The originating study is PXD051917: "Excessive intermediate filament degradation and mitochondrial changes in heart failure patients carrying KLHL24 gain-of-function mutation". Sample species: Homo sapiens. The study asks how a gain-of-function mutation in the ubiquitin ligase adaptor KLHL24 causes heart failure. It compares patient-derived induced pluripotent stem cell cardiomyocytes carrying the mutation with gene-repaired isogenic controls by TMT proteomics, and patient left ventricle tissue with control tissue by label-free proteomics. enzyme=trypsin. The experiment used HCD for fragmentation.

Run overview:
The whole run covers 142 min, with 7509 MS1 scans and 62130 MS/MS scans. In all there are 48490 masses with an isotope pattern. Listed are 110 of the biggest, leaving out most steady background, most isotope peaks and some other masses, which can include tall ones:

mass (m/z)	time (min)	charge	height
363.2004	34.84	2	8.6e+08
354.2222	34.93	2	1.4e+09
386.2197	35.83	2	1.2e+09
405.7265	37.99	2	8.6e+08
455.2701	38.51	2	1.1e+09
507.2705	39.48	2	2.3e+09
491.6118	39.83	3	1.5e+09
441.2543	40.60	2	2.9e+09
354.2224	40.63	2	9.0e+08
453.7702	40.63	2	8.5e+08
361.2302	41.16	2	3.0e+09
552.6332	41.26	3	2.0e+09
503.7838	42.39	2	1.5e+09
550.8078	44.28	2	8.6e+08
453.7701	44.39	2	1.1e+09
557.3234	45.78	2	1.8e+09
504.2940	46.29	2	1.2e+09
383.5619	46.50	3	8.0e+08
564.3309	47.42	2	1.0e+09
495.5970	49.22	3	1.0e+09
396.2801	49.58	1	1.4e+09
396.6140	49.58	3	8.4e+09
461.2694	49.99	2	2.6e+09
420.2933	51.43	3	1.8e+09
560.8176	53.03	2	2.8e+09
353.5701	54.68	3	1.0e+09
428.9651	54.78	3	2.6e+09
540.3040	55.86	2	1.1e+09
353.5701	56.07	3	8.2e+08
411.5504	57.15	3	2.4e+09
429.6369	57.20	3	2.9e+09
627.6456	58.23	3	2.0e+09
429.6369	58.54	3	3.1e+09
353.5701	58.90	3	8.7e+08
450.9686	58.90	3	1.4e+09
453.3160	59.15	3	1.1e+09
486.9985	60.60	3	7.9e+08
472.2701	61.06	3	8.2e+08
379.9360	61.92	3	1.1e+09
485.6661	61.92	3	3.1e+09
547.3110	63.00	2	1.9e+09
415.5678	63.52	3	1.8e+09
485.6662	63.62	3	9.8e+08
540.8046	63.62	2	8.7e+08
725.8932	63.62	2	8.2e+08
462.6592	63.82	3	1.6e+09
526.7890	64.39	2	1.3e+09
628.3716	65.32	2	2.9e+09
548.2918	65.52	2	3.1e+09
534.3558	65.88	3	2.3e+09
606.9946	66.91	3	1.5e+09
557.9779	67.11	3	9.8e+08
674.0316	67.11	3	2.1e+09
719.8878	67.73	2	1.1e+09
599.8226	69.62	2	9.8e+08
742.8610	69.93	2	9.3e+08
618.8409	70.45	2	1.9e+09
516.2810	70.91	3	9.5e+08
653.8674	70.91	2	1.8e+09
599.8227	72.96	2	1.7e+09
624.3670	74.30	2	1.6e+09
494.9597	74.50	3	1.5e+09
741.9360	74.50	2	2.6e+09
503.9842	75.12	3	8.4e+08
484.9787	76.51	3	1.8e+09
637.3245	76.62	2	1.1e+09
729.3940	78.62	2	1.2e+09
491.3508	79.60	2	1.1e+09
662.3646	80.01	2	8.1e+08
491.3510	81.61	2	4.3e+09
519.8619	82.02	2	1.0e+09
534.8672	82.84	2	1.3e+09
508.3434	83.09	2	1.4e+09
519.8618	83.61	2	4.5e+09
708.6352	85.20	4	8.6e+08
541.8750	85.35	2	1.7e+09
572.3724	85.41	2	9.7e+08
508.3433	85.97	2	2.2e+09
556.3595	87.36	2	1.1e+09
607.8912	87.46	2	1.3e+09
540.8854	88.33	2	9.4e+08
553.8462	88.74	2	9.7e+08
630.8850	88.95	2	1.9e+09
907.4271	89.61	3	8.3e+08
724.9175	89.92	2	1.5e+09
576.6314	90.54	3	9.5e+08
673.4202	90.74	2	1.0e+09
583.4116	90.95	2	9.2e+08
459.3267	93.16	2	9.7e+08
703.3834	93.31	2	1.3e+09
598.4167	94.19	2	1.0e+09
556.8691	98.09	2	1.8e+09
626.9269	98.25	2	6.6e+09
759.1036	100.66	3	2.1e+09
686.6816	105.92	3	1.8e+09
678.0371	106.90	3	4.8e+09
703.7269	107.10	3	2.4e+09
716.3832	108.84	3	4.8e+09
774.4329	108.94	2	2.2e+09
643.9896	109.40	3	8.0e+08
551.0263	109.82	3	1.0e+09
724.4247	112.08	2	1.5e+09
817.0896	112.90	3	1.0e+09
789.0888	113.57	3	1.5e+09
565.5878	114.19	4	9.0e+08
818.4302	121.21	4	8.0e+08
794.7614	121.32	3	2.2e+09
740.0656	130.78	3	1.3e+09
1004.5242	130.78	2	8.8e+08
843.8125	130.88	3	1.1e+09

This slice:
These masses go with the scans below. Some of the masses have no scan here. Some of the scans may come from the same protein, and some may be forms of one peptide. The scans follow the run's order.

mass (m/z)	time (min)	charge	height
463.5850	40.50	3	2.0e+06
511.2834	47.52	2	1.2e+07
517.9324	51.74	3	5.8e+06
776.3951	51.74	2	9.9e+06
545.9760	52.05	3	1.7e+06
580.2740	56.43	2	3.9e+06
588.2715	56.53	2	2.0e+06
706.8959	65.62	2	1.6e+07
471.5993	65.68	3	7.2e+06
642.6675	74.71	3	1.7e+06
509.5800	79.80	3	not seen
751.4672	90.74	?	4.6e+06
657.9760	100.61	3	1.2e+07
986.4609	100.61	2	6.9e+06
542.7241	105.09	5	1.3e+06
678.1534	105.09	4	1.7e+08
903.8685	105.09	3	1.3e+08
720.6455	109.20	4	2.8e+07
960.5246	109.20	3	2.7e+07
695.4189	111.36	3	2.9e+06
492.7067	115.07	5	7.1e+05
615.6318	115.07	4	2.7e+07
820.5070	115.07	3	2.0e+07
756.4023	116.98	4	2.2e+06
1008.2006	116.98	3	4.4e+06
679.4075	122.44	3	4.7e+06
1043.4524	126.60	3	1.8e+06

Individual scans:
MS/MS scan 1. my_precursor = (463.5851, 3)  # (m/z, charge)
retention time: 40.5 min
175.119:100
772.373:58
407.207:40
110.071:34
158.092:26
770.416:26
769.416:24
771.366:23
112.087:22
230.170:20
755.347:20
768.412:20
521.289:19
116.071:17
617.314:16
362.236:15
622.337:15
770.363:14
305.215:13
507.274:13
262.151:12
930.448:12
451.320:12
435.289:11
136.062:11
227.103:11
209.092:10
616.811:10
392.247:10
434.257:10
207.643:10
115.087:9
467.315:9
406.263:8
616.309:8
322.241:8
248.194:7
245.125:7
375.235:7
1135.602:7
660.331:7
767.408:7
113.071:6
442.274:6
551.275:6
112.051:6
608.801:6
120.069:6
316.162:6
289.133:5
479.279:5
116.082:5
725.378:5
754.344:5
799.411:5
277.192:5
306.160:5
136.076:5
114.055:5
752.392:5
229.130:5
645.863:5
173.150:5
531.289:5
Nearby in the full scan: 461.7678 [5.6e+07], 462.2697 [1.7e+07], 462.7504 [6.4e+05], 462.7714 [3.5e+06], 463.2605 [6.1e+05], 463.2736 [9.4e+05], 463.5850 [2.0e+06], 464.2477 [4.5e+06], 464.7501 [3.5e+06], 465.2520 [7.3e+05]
Likeliest peptide: (+304.21)-HMREENLR - 99%
From: Coiled-coil domain-containing protein 6 (CCDC6, Q16204)
Fragment annotation: 110.071 -> imm H, 112.087 -> imm R-NH3, 158.092 -> y1-NH3, 175.119 -> y1, 305.215 -> cleaved tag, 442.274 -> b1, 531.289 -> y4, 551.275 -> b6++, 660.331 -> y5, 799.411 -> y6-NH3, 930.448 -> y7-NH3

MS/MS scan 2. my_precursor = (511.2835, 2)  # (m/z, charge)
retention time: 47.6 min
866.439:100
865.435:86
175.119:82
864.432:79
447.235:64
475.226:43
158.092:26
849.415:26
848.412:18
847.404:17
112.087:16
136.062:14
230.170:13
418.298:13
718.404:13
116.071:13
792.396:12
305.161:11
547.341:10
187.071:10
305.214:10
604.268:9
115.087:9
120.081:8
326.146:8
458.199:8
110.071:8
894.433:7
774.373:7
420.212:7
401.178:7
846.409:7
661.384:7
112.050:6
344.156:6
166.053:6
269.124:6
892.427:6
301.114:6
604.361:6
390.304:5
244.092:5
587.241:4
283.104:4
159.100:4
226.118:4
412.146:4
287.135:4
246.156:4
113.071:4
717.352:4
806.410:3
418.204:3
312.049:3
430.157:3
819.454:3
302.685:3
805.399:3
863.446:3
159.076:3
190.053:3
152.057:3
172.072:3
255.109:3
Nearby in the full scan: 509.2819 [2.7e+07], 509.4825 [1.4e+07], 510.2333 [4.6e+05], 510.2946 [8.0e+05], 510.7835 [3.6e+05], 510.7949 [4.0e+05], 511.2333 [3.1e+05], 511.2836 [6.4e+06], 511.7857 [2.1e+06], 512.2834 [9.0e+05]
Likeliest peptide: (+304.21)-LEGGGER - 99%
From: Histone H1.10 (H1-10, Q92522)
Fragment annotation: 112.087 -> imm R-NH3, 158.092 -> y1-NH3, 172.072 -> int. GGG, 175.119 -> y1, 244.092 -> int. EGG, 287.135 -> y2-NH3, 301.114 -> int. EGGG, 305.214 -> cleaved tag, 344.156 -> y3-NH3, 390.304 -> a1, 401.178 -> y4-NH3, 418.204 -> y4, 418.298 -> b1, 458.199 -> y5-NH3, 475.226 -> y5, 547.341 -> b2, 587.241 -> y6-NH3, 604.268 -> y6, 604.361 -> b3, 661.384 -> b4, 718.404 -> b5

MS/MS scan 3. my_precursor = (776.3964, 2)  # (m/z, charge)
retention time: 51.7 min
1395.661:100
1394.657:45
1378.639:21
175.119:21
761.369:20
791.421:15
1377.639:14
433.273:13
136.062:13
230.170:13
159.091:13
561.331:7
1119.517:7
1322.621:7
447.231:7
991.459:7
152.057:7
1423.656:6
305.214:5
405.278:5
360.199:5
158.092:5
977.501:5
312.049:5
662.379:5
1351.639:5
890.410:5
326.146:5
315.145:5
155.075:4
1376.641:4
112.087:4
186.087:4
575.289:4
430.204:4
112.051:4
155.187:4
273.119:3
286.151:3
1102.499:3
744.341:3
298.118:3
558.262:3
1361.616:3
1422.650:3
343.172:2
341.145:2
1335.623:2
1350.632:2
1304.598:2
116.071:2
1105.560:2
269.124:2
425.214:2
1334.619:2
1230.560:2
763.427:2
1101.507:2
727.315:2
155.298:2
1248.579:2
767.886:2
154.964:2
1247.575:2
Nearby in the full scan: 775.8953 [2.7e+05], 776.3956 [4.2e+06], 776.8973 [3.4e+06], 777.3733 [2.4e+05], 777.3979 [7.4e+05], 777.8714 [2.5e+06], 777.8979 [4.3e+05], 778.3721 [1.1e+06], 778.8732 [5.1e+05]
Likeliest peptide: (+304.21)-QQTEWQSGQR - 99%
From: Apolipoprotein E (APOE, P02649)
Fragment annotation: 112.087 -> imm R-NH3, 158.092 -> y1-NH3, 159.091 -> imm W, 175.119 -> y1, 273.119 -> int. QSG, 286.151 -> y2-NH3, 305.214 -> cleaved tag, 343.172 -> y3-NH3, 360.199 -> y3, 405.278 -> a1, 430.204 -> y4-NH3, 433.273 -> b1, 447.231 -> y4, 558.262 -> y5-NH3, 561.331 -> b2, 575.289 -> y5, 662.379 -> b3, 744.341 -> y6-NH3, 761.369 -> y6, 763.427 -> a4, 767.886 -> parent-NH3++, 791.421 -> b4, 890.410 -> y7, 977.501 -> b5, 991.459 -> y8, 1101.507 -> y9-H2O, 1102.499 -> y9-NH3, 1105.560 -> b6, 1119.517 -> y9

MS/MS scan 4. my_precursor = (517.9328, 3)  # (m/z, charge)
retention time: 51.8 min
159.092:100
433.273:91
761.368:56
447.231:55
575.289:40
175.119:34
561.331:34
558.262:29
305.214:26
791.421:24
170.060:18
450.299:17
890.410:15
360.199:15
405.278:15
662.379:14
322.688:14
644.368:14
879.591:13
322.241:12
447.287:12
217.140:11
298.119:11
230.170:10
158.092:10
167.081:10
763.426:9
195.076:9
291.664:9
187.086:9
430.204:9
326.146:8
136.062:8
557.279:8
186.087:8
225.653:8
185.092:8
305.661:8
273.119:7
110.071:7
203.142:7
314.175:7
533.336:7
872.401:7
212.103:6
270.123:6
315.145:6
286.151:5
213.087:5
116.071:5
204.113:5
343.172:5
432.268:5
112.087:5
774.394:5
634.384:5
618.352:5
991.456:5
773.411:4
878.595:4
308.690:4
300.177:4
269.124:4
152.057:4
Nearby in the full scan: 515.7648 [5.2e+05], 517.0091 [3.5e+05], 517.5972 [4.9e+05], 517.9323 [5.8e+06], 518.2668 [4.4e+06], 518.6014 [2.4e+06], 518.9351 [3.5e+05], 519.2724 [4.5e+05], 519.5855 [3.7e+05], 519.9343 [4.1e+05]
Same neutral mass as scan 3, in a different charge state and at about the same time. The peaks in common include that scan's b4, y1, y3, y4, y5, y6, y7 and y8.
Likeliest peptide: (+304.21)-QQTEWQSGQR - 99%
From: Apolipoprotein E (APOE, P02649)
Fragment annotation: 112.087 -> imm R-NH3, 158.092 -> y1-NH3, 159.092 -> imm W, 175.119 -> y1, 186.087 -> int. GQ, 273.119 -> int. QSG, 286.151 -> y2-NH3, 305.214 -> cleaved tag, 315.145 -> int. WQ, 343.172 -> y3-NH3, 360.199 -> y3, 405.278 -> a1, 430.204 -> y4-NH3, 433.273 -> b1, 447.231 -> y4, 533.336 -> a2, 557.279 -> y5-H2O, 558.262 -> y5-NH3, 561.331 -> b2, 575.289 -> y5, 634.384 -> a3, 644.368 -> b3-H2O, 662.379 -> b3, 761.368 -> y6, 763.426 -> a4, 773.411 -> b4-H2O, 774.394 -> b4-NH3, 791.421 -> b4, 872.401 -> y7-H2O, 890.410 -> y7, 991.456 -> y8

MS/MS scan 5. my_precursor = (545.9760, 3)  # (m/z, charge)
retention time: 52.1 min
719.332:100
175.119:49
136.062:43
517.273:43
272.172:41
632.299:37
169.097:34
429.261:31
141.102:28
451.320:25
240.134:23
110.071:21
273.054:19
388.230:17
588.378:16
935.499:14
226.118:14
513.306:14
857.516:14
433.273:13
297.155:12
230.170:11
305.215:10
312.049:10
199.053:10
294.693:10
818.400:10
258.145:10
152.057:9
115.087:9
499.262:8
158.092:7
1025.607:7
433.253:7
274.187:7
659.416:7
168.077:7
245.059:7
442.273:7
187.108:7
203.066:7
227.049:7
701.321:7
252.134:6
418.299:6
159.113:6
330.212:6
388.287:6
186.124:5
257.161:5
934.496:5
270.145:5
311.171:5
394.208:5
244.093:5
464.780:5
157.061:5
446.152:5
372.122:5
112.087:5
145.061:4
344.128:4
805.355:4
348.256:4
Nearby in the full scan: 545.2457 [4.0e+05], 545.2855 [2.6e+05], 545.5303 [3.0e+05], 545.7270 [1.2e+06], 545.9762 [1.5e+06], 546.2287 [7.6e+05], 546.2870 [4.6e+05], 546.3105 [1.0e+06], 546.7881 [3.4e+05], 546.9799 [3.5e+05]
Likeliest peptide: GAPAAATAPAPTAHK(+304.21) - 99%
From: Histone H1.10 (H1-10, Q92522)
Fragment annotation: 110.071 -> imm H, 226.118 -> b3, 240.134 -> int. APA, 252.134 -> int. TAP-H2O, 270.145 -> int. TAP, 294.693 -> y2++, 297.155 -> b4, 305.215 -> cleaved tag, 311.171 -> int. APAA, 330.212 -> y3++, 429.261 -> y5++, 451.320 -> y1, 464.780 -> y6++, 513.306 -> y7++, 588.378 -> y2, 659.416 -> y3, 857.516 -> y5, 1025.607 -> y7

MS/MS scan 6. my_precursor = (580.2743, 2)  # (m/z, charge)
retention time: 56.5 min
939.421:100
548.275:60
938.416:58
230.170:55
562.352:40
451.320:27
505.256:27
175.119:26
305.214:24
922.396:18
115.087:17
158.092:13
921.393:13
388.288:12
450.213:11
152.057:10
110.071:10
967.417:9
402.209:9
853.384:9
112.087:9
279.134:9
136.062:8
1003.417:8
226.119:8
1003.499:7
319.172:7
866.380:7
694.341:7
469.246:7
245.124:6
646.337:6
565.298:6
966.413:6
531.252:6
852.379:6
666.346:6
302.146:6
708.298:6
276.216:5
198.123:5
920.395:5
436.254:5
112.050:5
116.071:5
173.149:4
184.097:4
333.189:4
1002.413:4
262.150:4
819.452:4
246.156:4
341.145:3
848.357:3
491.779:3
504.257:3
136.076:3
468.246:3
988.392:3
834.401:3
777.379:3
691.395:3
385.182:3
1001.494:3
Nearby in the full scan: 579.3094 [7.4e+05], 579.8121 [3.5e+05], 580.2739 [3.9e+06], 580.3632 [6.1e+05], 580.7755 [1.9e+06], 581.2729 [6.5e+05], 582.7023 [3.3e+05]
Likeliest peptide: (+304.21)-MEEM(+15.99)GSR - 85% / something else - 15%
From: Apolipoprotein E (APOE, P02649)
Fragment annotation: 112.087 -> imm R-NH3, 158.092 -> y1-NH3, 175.119 -> y1, 245.124 -> y2-NH3, 262.150 -> y2, 302.146 -> y3-NH3, 305.214 -> cleaved tag, 319.172 -> y3, 402.209 -> y4-CH4SO, 436.254 -> b1, 531.252 -> y5-CH4SO, 548.275 -> parent-CH4SO++, 565.298 -> b2, 666.346 -> a3, 694.341 -> b3, 777.379 -> b4-CH4SO, 834.401 -> b5-CH4SO, 967.417 -> b6-H2O

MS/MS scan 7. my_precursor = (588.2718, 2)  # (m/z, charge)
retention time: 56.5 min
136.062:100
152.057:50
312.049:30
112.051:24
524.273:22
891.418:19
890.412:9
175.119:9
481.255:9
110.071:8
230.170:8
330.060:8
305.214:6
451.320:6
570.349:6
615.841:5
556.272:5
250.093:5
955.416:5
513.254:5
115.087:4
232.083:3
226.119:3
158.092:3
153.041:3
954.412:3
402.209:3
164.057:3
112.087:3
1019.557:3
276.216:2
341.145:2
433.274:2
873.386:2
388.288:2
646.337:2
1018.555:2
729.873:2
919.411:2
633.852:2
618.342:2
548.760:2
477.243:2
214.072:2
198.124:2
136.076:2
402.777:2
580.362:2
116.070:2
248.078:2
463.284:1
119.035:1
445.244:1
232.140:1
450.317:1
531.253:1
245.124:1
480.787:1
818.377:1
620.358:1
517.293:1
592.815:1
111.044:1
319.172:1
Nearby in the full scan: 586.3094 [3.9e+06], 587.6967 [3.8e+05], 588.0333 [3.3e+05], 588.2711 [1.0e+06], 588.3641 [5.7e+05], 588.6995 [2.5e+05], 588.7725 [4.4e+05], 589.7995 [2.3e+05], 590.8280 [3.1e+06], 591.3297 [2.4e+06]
Likeliest peptide: (+304.21)-M(+15.99)EEM(+15.99)GSR - 90%
From: Apolipoprotein E (APOE, P02649)
Fragment annotation: 112.087 -> imm R-NH3, 158.092 -> y1-NH3, 175.119 -> y1, 245.124 -> y2-NH3, 305.214 -> cleaved tag, 319.172 -> y3, 402.209 -> y4-CH4SO, 517.293 -> b2-CH4SO, 531.253 -> y5-CH4SO, 556.272 -> parent-CH4SO++, 646.337 -> b3-CH4SO

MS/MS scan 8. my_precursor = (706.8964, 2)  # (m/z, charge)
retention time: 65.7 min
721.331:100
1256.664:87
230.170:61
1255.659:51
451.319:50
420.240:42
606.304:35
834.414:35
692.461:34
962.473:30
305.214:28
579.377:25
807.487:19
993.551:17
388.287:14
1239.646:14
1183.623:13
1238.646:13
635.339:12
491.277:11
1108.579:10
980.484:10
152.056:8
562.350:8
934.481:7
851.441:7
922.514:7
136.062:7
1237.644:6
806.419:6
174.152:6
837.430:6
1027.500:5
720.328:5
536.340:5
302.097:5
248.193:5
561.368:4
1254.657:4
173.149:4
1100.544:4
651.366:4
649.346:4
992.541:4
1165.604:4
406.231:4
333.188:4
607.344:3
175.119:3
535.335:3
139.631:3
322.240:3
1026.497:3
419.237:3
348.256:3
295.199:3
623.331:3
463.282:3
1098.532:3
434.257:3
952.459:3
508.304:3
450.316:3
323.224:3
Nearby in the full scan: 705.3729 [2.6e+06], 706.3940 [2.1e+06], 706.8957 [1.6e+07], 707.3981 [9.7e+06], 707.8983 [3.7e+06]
Likeliest peptide: (+304.21)-DADDLQK(+304.21) - 99%
From: Apolipoprotein E (APOE, P02649)
Fragment annotation: 302.097 -> int. ADD, 305.214 -> cleaved tag, 420.240 -> b1, 451.319 -> y1, 463.282 -> a2, 491.277 -> b2, 561.368 -> y2-H2O, 562.350 -> y2-NH3, 579.377 -> y2, 606.304 -> b3, 692.461 -> y3, 721.331 -> b4, 806.419 -> a5, 807.487 -> y4, 834.414 -> b5, 922.514 -> y5, 934.481 -> a6, 962.473 -> b6, 993.551 -> y6

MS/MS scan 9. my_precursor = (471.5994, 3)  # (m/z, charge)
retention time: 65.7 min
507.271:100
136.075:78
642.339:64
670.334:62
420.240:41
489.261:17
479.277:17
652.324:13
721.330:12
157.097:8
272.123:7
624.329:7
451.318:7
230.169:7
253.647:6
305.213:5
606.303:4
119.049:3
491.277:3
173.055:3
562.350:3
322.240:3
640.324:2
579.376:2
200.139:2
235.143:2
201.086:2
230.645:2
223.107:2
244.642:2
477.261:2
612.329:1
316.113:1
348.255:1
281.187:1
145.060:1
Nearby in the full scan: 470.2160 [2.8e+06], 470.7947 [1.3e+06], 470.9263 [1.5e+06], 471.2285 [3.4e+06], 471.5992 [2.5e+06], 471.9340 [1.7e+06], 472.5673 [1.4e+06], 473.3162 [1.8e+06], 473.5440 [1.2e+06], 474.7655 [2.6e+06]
Same neutral mass as scan 8, at another charge and at about the same time. Shared peaks include scan 8's b1, b2, b3, b4, y1 and y2.
Likeliest peptide: (+304.21)-DADDLQK(+304.21) - 90%
From: Apolipoprotein E (APOE, P02649)
Fragment annotation: 305.213 -> cleaved tag, 420.240 -> b1, 451.318 -> y1, 491.277 -> b2, 562.350 -> y2-NH3, 579.376 -> y2, 606.303 -> b3, 721.330 -> b4

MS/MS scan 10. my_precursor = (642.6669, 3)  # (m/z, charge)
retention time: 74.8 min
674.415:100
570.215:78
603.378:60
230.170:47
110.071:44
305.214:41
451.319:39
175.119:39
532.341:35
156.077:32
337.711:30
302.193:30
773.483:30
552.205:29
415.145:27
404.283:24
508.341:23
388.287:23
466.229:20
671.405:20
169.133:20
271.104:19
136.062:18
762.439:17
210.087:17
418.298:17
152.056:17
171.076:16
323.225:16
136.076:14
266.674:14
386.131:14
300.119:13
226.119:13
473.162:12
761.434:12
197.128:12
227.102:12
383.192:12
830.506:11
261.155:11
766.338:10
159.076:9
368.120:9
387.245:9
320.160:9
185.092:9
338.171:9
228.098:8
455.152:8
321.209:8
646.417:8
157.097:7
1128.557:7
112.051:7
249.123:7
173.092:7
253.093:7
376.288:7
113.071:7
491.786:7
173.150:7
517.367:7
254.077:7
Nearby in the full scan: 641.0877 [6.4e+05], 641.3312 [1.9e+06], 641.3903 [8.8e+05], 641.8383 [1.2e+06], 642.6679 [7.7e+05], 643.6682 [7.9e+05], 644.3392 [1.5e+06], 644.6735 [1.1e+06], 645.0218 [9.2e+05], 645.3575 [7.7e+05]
Likeliest peptide: (+304.21)-VQAAVGTSAAPVPSDN(+0.98)H - 99%
From: Apolipoprotein E (APOE, P02649)
Fragment annotation: 110.071 -> imm H, 156.077 -> y1, 157.097 -> int. VG, 159.076 -> int. GT, 169.133 -> int. PV-CO, 185.092 -> int. PS, 197.128 -> int. PV, 253.093 -> y2-H2O, 254.077 -> y2-NH3, 271.104 -> y2, 300.119 -> int. PSD, 305.214 -> cleaved tag, 368.120 -> y3-H2O, 376.288 -> a1, 386.131 -> y3, 404.283 -> b1, 415.145 -> int. PSDN(+0.98), 455.152 -> y4-H2O, 473.162 -> y4, 532.341 -> b2, 552.205 -> y5-H2O, 570.215 -> y5, 603.378 -> b3, 646.417 -> a4, 674.415 -> b4, 766.338 -> y7, 773.483 -> b5, 830.506 -> b6

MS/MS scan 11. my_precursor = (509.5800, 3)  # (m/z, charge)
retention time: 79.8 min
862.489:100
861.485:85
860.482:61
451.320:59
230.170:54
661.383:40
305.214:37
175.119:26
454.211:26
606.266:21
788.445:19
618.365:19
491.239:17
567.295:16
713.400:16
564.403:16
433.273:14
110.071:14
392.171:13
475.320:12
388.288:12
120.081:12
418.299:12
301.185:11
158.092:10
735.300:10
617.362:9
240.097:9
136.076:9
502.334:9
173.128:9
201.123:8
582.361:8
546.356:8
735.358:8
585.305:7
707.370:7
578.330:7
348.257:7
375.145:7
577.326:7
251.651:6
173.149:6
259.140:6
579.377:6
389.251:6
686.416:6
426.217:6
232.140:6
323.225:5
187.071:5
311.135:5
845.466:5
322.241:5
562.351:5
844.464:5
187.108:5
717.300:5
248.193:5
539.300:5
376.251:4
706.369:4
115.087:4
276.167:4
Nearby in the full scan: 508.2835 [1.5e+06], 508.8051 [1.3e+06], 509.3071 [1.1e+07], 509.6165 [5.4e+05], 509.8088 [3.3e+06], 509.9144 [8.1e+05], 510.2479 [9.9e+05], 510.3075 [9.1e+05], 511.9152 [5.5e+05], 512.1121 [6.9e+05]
Likeliest peptide: (+304.21)-LGADMEDVC(+57.02)GR - 99%
From: Apolipoprotein E (APOE, P02649)
Fragment annotation: 158.092 -> y1-NH3, 175.119 -> y1, 232.140 -> y2, 305.214 -> cleaved tag, 375.145 -> y3-NH3, 392.171 -> y3, 418.299 -> b1, 475.320 -> b2, 491.239 -> y4, 546.356 -> b3, 606.266 -> y5, 661.383 -> b4, 717.300 -> y6-H2O
Probably mixed in: (+304.21)-QSGESIDIITR, 3+, precursor 508.28. Ions: 276.167 -> y2, 389.251 -> y3, 502.334 -> y4, 577.326 -> b3, 617.362 -> y5, 706.369 -> b4

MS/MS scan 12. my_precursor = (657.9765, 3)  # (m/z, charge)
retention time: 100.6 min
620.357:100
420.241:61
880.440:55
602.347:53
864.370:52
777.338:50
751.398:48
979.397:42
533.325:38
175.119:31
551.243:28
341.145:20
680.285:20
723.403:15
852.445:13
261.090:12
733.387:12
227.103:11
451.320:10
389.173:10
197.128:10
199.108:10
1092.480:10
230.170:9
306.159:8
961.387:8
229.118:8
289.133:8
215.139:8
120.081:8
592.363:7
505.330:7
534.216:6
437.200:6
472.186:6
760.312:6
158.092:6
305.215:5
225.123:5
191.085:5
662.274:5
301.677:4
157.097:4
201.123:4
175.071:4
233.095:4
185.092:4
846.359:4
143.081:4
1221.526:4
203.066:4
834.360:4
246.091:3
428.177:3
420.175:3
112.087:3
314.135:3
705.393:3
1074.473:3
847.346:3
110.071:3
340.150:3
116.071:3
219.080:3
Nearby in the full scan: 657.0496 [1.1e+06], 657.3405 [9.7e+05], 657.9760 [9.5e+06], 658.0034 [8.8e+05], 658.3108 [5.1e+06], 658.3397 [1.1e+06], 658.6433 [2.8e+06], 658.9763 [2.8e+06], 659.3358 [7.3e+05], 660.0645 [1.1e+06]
Likeliest peptide: (+304.21)-DISMEIDSPENMMR - 99%
From: Coiled-coil domain-containing protein 6 (CCDC6, Q16204)
Fragment annotation: 112.087 -> imm R-NH3, 157.097 -> int. SP-CO, 158.092 -> y1-NH3, 175.071 -> int. DS-CO, 175.119 -> y1, 185.092 -> int. SP, 191.085 -> int. SM-CO, 199.108 -> int. PE-CO, 201.123 -> int. IS, 203.066 -> int. DS, 219.080 -> int. SM, 227.103 -> int. PE, 229.118 -> int. ID, 233.095 -> int. ME-CO, 246.091 -> int. NM, 261.090 -> int. ME, 289.133 -> y2-NH3, 305.215 -> cleaved tag, 306.159 -> y2, 314.135 -> int. SPE, 341.145 -> int. PEN, 389.173 -> y6++, 420.175 -> y3-NH3, 420.241 -> b1, 428.177 -> int. SPEN, 437.200 -> y3, 472.186 -> int. PENM, 505.330 -> a2, 533.325 -> b2, 534.216 -> y4-NH3, 551.243 -> y4, 592.363 -> a3, 602.347 -> b3-H2O, 620.357 -> b3, 662.274 -> y5-H2O, 680.285 -> y5, 723.403 -> a4, 733.387 -> b4-H2O, 751.398 -> b4, 760.312 -> y6-NH3, 777.338 -> y6, 846.359 -> y7-H2O, 847.346 -> y7-NH3, 852.445 -> a5, 864.370 -> y7, 880.440 -> b5, 961.387 -> y8-H2O, 979.397 -> y8, 1074.473 -> y9-H2O, 1092.480 -> y9, 1221.526 -> y10

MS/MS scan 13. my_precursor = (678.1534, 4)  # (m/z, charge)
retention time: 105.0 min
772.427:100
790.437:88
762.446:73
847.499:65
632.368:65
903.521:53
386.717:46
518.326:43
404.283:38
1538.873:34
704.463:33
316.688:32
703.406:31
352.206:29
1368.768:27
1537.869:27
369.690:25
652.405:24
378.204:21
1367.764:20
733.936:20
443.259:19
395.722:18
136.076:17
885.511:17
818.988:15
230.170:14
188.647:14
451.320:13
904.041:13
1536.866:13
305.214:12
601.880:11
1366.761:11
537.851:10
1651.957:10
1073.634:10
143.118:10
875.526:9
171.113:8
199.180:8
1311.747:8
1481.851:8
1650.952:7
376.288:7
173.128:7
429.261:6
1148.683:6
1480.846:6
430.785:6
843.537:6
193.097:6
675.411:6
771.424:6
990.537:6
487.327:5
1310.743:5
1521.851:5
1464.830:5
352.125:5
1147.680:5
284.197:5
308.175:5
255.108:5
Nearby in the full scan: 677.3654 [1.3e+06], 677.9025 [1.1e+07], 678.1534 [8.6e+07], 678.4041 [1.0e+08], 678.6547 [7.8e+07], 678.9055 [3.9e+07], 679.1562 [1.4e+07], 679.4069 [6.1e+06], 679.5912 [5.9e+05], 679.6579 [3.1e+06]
Likeliest peptide: (+304.21)-VNNASLIGLGYTQTLRPGVK(+304.21) - 99%
From: Non-selective voltage-gated ion channel VDAC3 (VDAC3, Q9Y277)
Fragment annotation: 136.076 -> imm Y, 143.118 -> int. IG-CO, 171.113 -> int. IG, 284.197 -> int. LIG, 305.214 -> cleaved tag, 376.288 -> a1, 404.283 -> b1, 430.785 -> y5++, 451.320 -> y1, 487.327 -> y6++, 518.326 -> b2, 537.851 -> y7++, 601.880 -> y8++, 632.368 -> b3, 652.405 -> y9++, 675.411 -> a4, 703.406 -> b4, 704.463 -> y4, 733.936 -> y10++, 762.446 -> y11++, 772.427 -> b5-H2O, 790.437 -> b5, 818.988 -> y12++, 843.537 -> y5-NH3, 847.499 -> y13++, 875.526 -> a6, 885.511 -> b6-H2O, 903.521 -> b6, 904.041 -> y14++, 1073.634 -> b8

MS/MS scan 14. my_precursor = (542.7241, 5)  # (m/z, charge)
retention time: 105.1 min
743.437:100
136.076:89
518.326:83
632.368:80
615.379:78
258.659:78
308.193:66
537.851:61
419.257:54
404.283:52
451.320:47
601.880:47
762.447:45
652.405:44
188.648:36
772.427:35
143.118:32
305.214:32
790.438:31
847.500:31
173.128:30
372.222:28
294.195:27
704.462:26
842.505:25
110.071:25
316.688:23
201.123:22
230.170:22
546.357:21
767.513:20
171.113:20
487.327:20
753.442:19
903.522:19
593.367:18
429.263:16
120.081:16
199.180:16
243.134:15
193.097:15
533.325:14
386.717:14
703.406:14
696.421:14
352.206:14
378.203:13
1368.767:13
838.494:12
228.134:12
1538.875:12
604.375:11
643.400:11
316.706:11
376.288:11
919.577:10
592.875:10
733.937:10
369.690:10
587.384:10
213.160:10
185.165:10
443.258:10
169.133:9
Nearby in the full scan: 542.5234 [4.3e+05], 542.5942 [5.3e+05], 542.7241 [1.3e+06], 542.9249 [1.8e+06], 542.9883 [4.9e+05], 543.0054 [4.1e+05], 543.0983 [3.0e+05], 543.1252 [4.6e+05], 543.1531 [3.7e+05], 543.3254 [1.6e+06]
Same neutral mass as scan 13, at another charge and at about the same time. Recurring here: that scan's y4, y6++, y7++, y8++, y9++, y10++, y11++ and y13++.
Likeliest peptide: (+304.21)-VNNASLIGLGYTQTLRPGVK(+304.21) - 99%
From: Non-selective voltage-gated ion channel VDAC3 (VDAC3, Q9Y277)
Fragment annotation: 136.076 -> imm Y, 143.118 -> int. IG-CO, 171.113 -> int. IG, 173.128 -> int. SL-CO, 201.123 -> int. SL, 228.134 -> int. GLG, 305.214 -> cleaved tag, 376.288 -> a1, 404.283 -> b1, 451.320 -> y1, 487.327 -> y6++, 518.326 -> b2, 537.851 -> y7++, 592.875 -> y8-H2O++, 593.367 -> y8-NH3++, 601.880 -> y8++, 604.375 -> a3, 632.368 -> b3, 643.400 -> y9-H2O++, 652.405 -> y9++, 703.406 -> b4, 704.462 -> y4, 733.937 -> y10++, 753.442 -> y11-H2O++, 762.447 -> y11++, 772.427 -> b5-H2O, 790.438 -> b5, 838.494 -> y13-H2O++, 847.500 -> y13++, 903.522 -> b6

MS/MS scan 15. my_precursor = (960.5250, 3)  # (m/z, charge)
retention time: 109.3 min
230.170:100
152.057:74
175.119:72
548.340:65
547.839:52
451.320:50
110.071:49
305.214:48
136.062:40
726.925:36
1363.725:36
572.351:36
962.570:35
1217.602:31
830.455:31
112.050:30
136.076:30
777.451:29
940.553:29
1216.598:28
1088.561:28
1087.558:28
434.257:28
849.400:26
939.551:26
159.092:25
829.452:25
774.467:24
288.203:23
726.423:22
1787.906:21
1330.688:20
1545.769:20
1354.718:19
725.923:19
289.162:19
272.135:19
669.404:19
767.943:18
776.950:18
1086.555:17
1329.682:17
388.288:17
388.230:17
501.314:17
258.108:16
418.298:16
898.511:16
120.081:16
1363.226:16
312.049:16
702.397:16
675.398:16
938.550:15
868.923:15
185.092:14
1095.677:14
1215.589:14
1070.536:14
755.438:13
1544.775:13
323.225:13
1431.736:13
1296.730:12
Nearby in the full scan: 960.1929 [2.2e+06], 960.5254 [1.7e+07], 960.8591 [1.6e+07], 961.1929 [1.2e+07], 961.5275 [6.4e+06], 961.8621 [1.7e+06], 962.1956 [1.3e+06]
Likeliest peptide: (+304.21)-EK(+304.21)IDLENTLEQEQEALVNR - 99%
From: Coiled-coil domain-containing protein 6 (CCDC6, Q16204)
Fragment annotation: 175.119 -> y1, 272.135 -> y2-NH3, 289.162 -> y2, 305.214 -> cleaved tag, 388.230 -> y3, 434.257 -> b1, 501.314 -> y4, 547.839 -> b4++, 548.340 -> b4++ iso1, 572.351 -> y5, 725.923 -> b7++, 726.423 -> b7++ iso1, 726.925 -> b7++ iso2, 829.452 -> y7, 1086.555 -> y9, 1215.589 -> y10

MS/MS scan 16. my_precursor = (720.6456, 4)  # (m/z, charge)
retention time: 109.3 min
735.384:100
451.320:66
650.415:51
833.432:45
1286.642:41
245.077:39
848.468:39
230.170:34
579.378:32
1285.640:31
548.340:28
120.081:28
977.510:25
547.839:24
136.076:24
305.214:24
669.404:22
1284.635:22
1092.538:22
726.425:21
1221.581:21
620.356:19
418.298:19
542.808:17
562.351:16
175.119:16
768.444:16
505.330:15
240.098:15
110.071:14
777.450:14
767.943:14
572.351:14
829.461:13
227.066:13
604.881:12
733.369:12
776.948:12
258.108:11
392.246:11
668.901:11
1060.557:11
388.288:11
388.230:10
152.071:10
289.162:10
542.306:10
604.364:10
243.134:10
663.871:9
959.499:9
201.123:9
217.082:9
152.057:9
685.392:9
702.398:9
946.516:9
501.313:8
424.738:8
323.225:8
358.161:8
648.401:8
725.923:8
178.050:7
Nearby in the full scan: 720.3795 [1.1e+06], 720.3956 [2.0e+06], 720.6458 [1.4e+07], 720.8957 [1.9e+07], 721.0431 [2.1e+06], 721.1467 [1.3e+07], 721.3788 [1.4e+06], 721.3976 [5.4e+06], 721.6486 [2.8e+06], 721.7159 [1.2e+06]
The same neutral mass as scan 15, at another charge and at about the same time. Shared peaks include that scan's b4++, b7++, y1, y2, y3, y4 and y5.
Likeliest peptide: (+304.21)-EK(+304.21)IDLENTLEQEQEALVNR - 90%
From: Coiled-coil domain-containing protein 6 (CCDC6, Q16204)
Fragment annotation: 175.119 -> y1, 289.162 -> y2, 305.214 -> cleaved tag, 388.230 -> y3, 501.313 -> y4, 547.839 -> b4++, 548.340 -> b4++ iso1, 572.351 -> y5, 668.901 -> b6++, 725.923 -> b7++

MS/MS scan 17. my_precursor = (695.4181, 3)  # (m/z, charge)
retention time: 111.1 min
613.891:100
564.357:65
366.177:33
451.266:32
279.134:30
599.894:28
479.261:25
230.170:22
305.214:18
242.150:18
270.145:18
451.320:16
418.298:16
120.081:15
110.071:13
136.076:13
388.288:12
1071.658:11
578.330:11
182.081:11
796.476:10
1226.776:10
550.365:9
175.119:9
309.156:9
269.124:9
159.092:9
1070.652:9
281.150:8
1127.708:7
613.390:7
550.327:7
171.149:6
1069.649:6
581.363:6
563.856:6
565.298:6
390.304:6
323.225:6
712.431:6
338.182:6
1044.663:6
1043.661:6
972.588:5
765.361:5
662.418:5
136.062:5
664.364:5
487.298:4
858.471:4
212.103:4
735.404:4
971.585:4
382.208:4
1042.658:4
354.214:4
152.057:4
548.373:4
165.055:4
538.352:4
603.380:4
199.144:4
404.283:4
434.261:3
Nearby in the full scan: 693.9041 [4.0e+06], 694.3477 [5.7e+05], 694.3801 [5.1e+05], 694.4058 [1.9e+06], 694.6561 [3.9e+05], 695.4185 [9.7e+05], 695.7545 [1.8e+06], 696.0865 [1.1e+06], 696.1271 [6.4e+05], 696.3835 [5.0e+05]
Likeliest peptide: (+304.21)-LYNK(+304.21)VPPNGLVVY - 99%
From: Eukaryotic peptide chain release factor subunit 1 (ETF1, P62495)
Fragment annotation: 136.076 -> imm Y, 182.081 -> y1, 269.124 -> int. PNG, 281.150 -> y2, 305.214 -> cleaved tag, 309.156 -> int. PPN, 366.177 -> int. PPNG, 382.208 -> int. PNGL, 390.304 -> a1, 418.298 -> b1, 479.261 -> int. PPNGL, 550.327 -> y5, 564.357 -> b4++, 578.330 -> int. PPNGLV, 581.363 -> b2, 613.891 -> b5++, 662.418 -> b6++, 664.364 -> y6, 796.476 -> b9++, 858.471 -> y8, 1127.708 -> b4, 1226.776 -> b5

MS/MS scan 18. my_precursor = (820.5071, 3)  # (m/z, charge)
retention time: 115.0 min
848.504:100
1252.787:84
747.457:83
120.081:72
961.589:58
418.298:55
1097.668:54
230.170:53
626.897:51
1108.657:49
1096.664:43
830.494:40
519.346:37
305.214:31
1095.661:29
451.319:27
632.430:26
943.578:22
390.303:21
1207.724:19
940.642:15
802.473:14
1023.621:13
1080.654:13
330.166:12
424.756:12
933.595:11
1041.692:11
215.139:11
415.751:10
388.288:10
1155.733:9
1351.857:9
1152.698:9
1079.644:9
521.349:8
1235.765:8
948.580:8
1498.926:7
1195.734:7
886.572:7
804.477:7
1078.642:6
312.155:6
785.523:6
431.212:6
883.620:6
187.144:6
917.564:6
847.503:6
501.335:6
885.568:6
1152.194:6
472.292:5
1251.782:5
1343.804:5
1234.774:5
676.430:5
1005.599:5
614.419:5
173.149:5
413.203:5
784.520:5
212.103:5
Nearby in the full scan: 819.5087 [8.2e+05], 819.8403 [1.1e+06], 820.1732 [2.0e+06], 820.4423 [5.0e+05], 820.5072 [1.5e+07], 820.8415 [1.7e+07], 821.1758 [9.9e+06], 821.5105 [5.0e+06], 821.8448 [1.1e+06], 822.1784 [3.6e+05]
Likeliest peptide: (+304.21)-LTLDTIFVPNTGK(+304.21)K(+304.21) - 99%
From: Non-selective voltage-gated ion channel VDAC3 (VDAC3, Q9Y277)
Fragment annotation: 120.081 -> imm F, 187.144 -> int. TL-CO, 212.103 -> int. PN, 215.139 -> int. TL, 305.214 -> cleaved tag, 312.155 -> int. TLD-H2O, 330.166 -> int. TLD, 390.303 -> a1, 418.298 -> b1, 431.212 -> int. TLDT, 451.319 -> y1, 501.335 -> b2-H2O, 519.346 -> b2, 521.349 -> y4++, 614.419 -> b3-H2O, 626.897 -> y6++, 632.430 -> b3, 676.430 -> y7++, 747.457 -> b4, 802.473 -> int. PNTGK(+304.21), 830.494 -> b5-H2O, 848.504 -> b5, 883.620 -> y2, 933.595 -> a6, 940.642 -> y3, 943.578 -> b6-H2O, 961.589 -> b6, 1041.692 -> y4, 1108.657 -> b7, 1155.733 -> y5, 1207.724 -> b8, 1234.774 -> y6-H2O, 1235.765 -> y6-NH3, 1252.787 -> y6, 1351.857 -> y7, 1498.926 -> y8

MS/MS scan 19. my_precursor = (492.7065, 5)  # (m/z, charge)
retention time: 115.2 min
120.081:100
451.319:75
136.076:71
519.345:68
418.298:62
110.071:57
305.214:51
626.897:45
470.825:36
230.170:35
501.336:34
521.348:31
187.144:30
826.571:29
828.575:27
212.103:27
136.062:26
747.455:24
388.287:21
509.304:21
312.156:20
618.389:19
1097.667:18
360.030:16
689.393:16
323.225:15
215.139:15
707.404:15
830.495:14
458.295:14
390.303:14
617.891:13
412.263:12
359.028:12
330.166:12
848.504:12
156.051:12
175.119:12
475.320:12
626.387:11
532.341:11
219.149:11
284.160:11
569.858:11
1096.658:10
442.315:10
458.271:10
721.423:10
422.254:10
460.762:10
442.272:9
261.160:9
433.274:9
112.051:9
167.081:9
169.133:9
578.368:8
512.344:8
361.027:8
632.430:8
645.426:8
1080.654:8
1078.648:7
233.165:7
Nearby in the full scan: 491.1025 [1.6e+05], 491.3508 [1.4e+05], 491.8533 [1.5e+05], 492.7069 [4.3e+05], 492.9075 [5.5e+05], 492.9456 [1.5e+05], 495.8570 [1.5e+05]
The same neutral mass as scan 18, at another charge and at about the same time. The peaks in common include that scan's b1, b2, b3, b4, b5, y1, y4++ and y6++.
Likeliest peptide: (+304.21)-LTLDTIFVPNTGK(+304.21)K(+304.21) - 99%
From: Non-selective voltage-gated ion channel VDAC3 (VDAC3, Q9Y277)
Fragment annotation: 120.081 -> imm F, 187.144 -> int. TL-CO, 212.103 -> int. PN, 215.139 -> int. TL, 233.165 -> int. IF-CO, 261.160 -> int. IF, 305.214 -> cleaved tag, 312.156 -> int. TLD-H2O, 330.166 -> int. TLD, 390.303 -> a1, 418.298 -> b1, 442.315 -> y2++, 451.319 -> y1, 470.825 -> y3++, 501.336 -> b2-H2O, 512.344 -> y4-H2O++, 519.345 -> b2, 521.348 -> y4++, 569.858 -> y5-NH3++, 578.368 -> y5++, 617.891 -> y6-H2O++, 618.389 -> y6-NH3++, 626.897 -> y6++, 632.430 -> b3, 747.455 -> b4, 830.495 -> b5-H2O, 848.504 -> b5

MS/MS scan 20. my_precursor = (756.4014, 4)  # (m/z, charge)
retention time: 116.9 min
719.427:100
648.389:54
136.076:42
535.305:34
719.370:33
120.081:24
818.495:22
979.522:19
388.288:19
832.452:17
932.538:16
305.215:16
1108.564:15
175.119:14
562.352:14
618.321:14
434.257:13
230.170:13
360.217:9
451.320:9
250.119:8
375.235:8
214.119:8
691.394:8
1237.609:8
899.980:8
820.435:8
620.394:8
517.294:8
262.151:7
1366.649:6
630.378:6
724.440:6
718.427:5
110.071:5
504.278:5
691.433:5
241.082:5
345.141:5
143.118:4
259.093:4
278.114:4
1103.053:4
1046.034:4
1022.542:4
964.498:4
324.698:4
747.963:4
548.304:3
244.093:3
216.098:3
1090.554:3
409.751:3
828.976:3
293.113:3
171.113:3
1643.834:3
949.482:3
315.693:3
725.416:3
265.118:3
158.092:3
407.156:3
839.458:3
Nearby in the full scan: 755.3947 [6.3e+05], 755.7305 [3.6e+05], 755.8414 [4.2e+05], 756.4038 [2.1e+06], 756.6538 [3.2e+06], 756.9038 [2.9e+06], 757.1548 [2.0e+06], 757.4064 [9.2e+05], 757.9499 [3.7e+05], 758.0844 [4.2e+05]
Likeliest peptide: (+304.21)-ETLAVNYEK(+304.21)EEEFLTNELSR - 99%
From: Coiled-coil domain-containing protein 6 (CCDC6, Q16204)
Fragment annotation: 120.081 -> imm F, 136.076 -> imm Y, 143.118 -> int. AV-CO, 158.092 -> y1-NH3, 171.113 -> int. AV, 175.119 -> y1, 214.119 -> int. VN, 216.098 -> int. TN, 241.082 -> int. EE-H2O, 244.093 -> int. NE, 250.119 -> int. NY-CO, 259.093 -> int. EE, 262.151 -> y2, 265.118 -> int. YE-CO, 278.114 -> int. NY, 293.113 -> int. YE, 305.215 -> cleaved tag, 345.141 -> int. TNE, 375.235 -> y3, 407.156 -> int. NYE, 434.257 -> b1, 504.278 -> y4, 517.294 -> b2-H2O, 535.305 -> b2, 562.352 -> int. EK(+304.21), 618.321 -> y5, 620.394 -> a3, 630.378 -> b3-H2O, 648.389 -> b3, 691.394 -> int. EK(+304.21)E, 691.433 -> a4, 719.370 -> y6, 719.427 -> b4, 725.416 -> int. YEK(+304.21), 818.495 -> b5, 820.435 -> int. EK(+304.21)EE, 828.976 -> b9++, 832.452 -> y7, 839.458 -> int. NYEK(+304.21), 899.980 -> y12++, 932.538 -> b6, 964.498 -> y13++, 979.522 -> y8, 1022.542 -> b12++, 1046.034 -> y14++, 1090.554 -> y9-H2O, 1103.053 -> y15++, 1108.564 -> y9, 1237.609 -> y10, 1366.649 -> y11

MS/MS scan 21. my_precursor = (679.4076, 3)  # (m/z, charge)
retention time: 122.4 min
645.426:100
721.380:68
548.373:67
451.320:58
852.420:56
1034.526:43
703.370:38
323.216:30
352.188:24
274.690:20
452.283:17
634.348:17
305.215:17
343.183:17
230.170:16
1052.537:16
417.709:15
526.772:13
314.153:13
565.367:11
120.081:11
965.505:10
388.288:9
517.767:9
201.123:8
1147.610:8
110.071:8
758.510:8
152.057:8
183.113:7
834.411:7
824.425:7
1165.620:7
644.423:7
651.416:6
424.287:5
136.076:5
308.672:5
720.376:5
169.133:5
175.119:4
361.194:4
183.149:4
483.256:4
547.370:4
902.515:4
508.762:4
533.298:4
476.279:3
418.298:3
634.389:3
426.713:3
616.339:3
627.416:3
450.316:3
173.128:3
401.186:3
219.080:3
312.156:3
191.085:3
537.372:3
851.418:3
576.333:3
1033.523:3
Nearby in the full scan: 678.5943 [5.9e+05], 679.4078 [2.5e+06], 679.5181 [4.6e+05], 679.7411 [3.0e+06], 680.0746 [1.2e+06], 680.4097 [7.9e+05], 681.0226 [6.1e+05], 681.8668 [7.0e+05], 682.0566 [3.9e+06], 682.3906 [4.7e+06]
Likeliest peptide: (+304.21)-GNGTSMISLIIPPK(+304.21) - 99%
From: Eukaryotic peptide chain release factor subunit 1 (ETF1, P62495)
Fragment annotation: 173.128 -> int. IS-CO, 183.113 -> int. IS-H2O, 191.085 -> int. SM-CO, 201.123 -> int. IS, 219.080 -> int. SM, 274.690 -> y2++, 305.215 -> cleaved tag, 323.216 -> y3++, 451.320 -> y1, 476.279 -> b2, 533.298 -> b3, 548.373 -> y2, 616.339 -> b4-H2O, 627.416 -> y3-H2O, 634.348 -> b4, 645.426 -> y3, 703.370 -> b5-H2O, 721.380 -> b5, 758.510 -> y4, 824.425 -> a6, 834.411 -> b6-H2O, 852.420 -> b6, 965.505 -> b7, 1034.526 -> b8-H2O, 1052.537 -> b8, 1147.610 -> b9-H2O, 1165.620 -> b9

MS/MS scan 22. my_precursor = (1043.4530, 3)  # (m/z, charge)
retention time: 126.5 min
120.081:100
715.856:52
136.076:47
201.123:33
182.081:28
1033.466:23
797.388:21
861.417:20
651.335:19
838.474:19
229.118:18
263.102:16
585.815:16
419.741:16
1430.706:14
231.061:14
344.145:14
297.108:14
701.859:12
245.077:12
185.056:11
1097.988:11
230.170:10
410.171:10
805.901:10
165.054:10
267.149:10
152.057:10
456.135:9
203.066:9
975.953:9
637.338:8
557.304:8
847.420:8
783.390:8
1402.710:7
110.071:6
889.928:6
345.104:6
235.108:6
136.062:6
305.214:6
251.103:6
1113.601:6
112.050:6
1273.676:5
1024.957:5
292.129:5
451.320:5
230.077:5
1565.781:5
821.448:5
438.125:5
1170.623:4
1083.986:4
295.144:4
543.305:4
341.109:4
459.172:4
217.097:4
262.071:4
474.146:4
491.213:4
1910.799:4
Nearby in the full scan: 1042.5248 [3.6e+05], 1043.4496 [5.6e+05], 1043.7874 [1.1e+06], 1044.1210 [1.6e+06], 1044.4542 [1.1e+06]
Likeliest peptide: (+304.21)-YRVDFQGMEYQGGDDEFFDLDDY - 99%
From: Eukaryotic peptide chain release factor subunit 1 (ETF1, P62495)
Fragment annotation: 120.081 -> imm F, 136.076 -> imm Y, 182.081 -> y1, 201.123 -> int. DL-CO, 203.066 -> int. DD-CO, 229.118 -> int. DL, 230.077 -> int. GGD, 231.061 -> int. DD, 235.108 -> int. DF-CO, 245.077 -> int. DE, 263.102 -> int. DF, 267.149 -> int. FF-CO, 292.129 -> int. YQ, 295.144 -> int. FF, 297.108 -> y2, 305.214 -> cleaved tag, 344.145 -> int. DLD, 345.104 -> int. GGDD, 410.171 -> int. FFD, 419.741 -> b4++, 459.172 -> int. DLDD, 491.213 -> int. FDLD, 557.304 -> b6++, 585.815 -> b7++, 651.335 -> b8++, 715.856 -> b9++, 797.388 -> b10++, 821.448 -> b4-NH3, 838.474 -> b4, 861.417 -> b11++, 889.928 -> b12++, 975.953 -> b14++, 1024.957 -> b15-NH3++, 1033.466 -> b15++, 1097.988 -> b16++, 1113.601 -> b6, 1170.623 -> b7, 1402.710 -> a9, 1430.706 -> b9

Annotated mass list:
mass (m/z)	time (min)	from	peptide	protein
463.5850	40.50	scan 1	(+304.21)-HMREENLR	CCDC6
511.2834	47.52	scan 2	(+304.21)-LEGGGER	H1-10
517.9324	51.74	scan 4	(+304.21)-QQTEWQSGQR	APOE
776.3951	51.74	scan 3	(+304.21)-QQTEWQSGQR	APOE
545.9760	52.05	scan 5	GAPAAATAPAPTAHK(+304.21)	H1-10
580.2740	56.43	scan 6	(+304.21)-MEEM(+15.99)GSR	APOE
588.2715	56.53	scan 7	(+304.21)-M(+15.99)EEM(+15.99)GSR	APOE
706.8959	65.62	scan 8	(+304.21)-DADDLQK(+304.21)	APOE
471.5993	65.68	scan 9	(+304.21)-DADDLQK(+304.21)	APOE
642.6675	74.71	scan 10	(+304.21)-VQAAVGTSAAPVPSDN(+0.98)H	APOE
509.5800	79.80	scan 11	(+304.21)-LGADMEDVC(+57.02)GR	APOE
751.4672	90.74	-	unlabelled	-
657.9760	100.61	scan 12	(+304.21)-DISMEIDSPENMMR	CCDC6
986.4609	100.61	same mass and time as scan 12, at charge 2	(+304.21)-DISMEIDSPENMMR	CCDC6
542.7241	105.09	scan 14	(+304.21)-VNNASLIGLGYTQTLRPGVK(+304.21)	VDAC3
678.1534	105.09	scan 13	(+304.21)-VNNASLIGLGYTQTLRPGVK(+304.21)	VDAC3
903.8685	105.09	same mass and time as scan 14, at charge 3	(+304.21)-VNNASLIGLGYTQTLRPGVK(+304.21)	VDAC3
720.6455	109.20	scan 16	(+304.21)-EK(+304.21)IDLENTLEQEQEALVNR	CCDC6
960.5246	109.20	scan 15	(+304.21)-EK(+304.21)IDLENTLEQEQEALVNR	CCDC6
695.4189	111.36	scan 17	(+304.21)-LYNK(+304.21)VPPNGLVVY	ETF1
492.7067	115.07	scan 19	(+304.21)-LTLDTIFVPNTGK(+304.21)K(+304.21)	VDAC3
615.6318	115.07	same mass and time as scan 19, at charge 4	(+304.21)-LTLDTIFVPNTGK(+304.21)K(+304.21)	VDAC3
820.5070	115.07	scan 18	(+304.21)-LTLDTIFVPNTGK(+304.21)K(+304.21)	VDAC3
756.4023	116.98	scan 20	(+304.21)-ETLAVNYEK(+304.21)EEEFLTNELSR	CCDC6
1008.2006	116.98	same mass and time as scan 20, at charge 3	(+304.21)-ETLAVNYEK(+304.21)EEEFLTNELSR	CCDC6
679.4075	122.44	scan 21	(+304.21)-GNGTSMISLIIPPK(+304.21)	ETF1
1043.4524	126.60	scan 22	(+304.21)-YRVDFQGMEYQGGDDEFFDLDDY	ETF1

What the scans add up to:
- Scans 1, 12, 15, 16 and 20: 4 peptides of Coiled-coil domain-containing protein 6 (CCDC6, Q16204). These scans cover residues 128-147, 198-216, 247-260 and 296-303 of its 474 residues.
- Scans 2 and 5: 2 peptides of Histone H1.10 (H1-10, Q92522). These scans cover residues 121-127 and 129-143 of its 213 residues.
- Scans 3, 4, 6, 7, 8, 9, 10 and 11: 5 peptides of Apolipoprotein E (APOE, P02649). These scans cover residues 34-43, 122-132, 169-175, 236-242 and 301-317 of its 317 residues.
- Scans 13, 14, 18 and 19: 2 peptides of Non-selective voltage-gated ion channel VDAC3 (VDAC3, Q9Y277). These scans cover residues 97-110 and 237-256 of its 283 residues.
- Scans 17, 21 and 22: 3 peptides of Eukaryotic peptide chain release factor subunit 1 (ETF1, P62495). These scans cover residues 29-42, 84-96 and 415-437 of its 437 residues.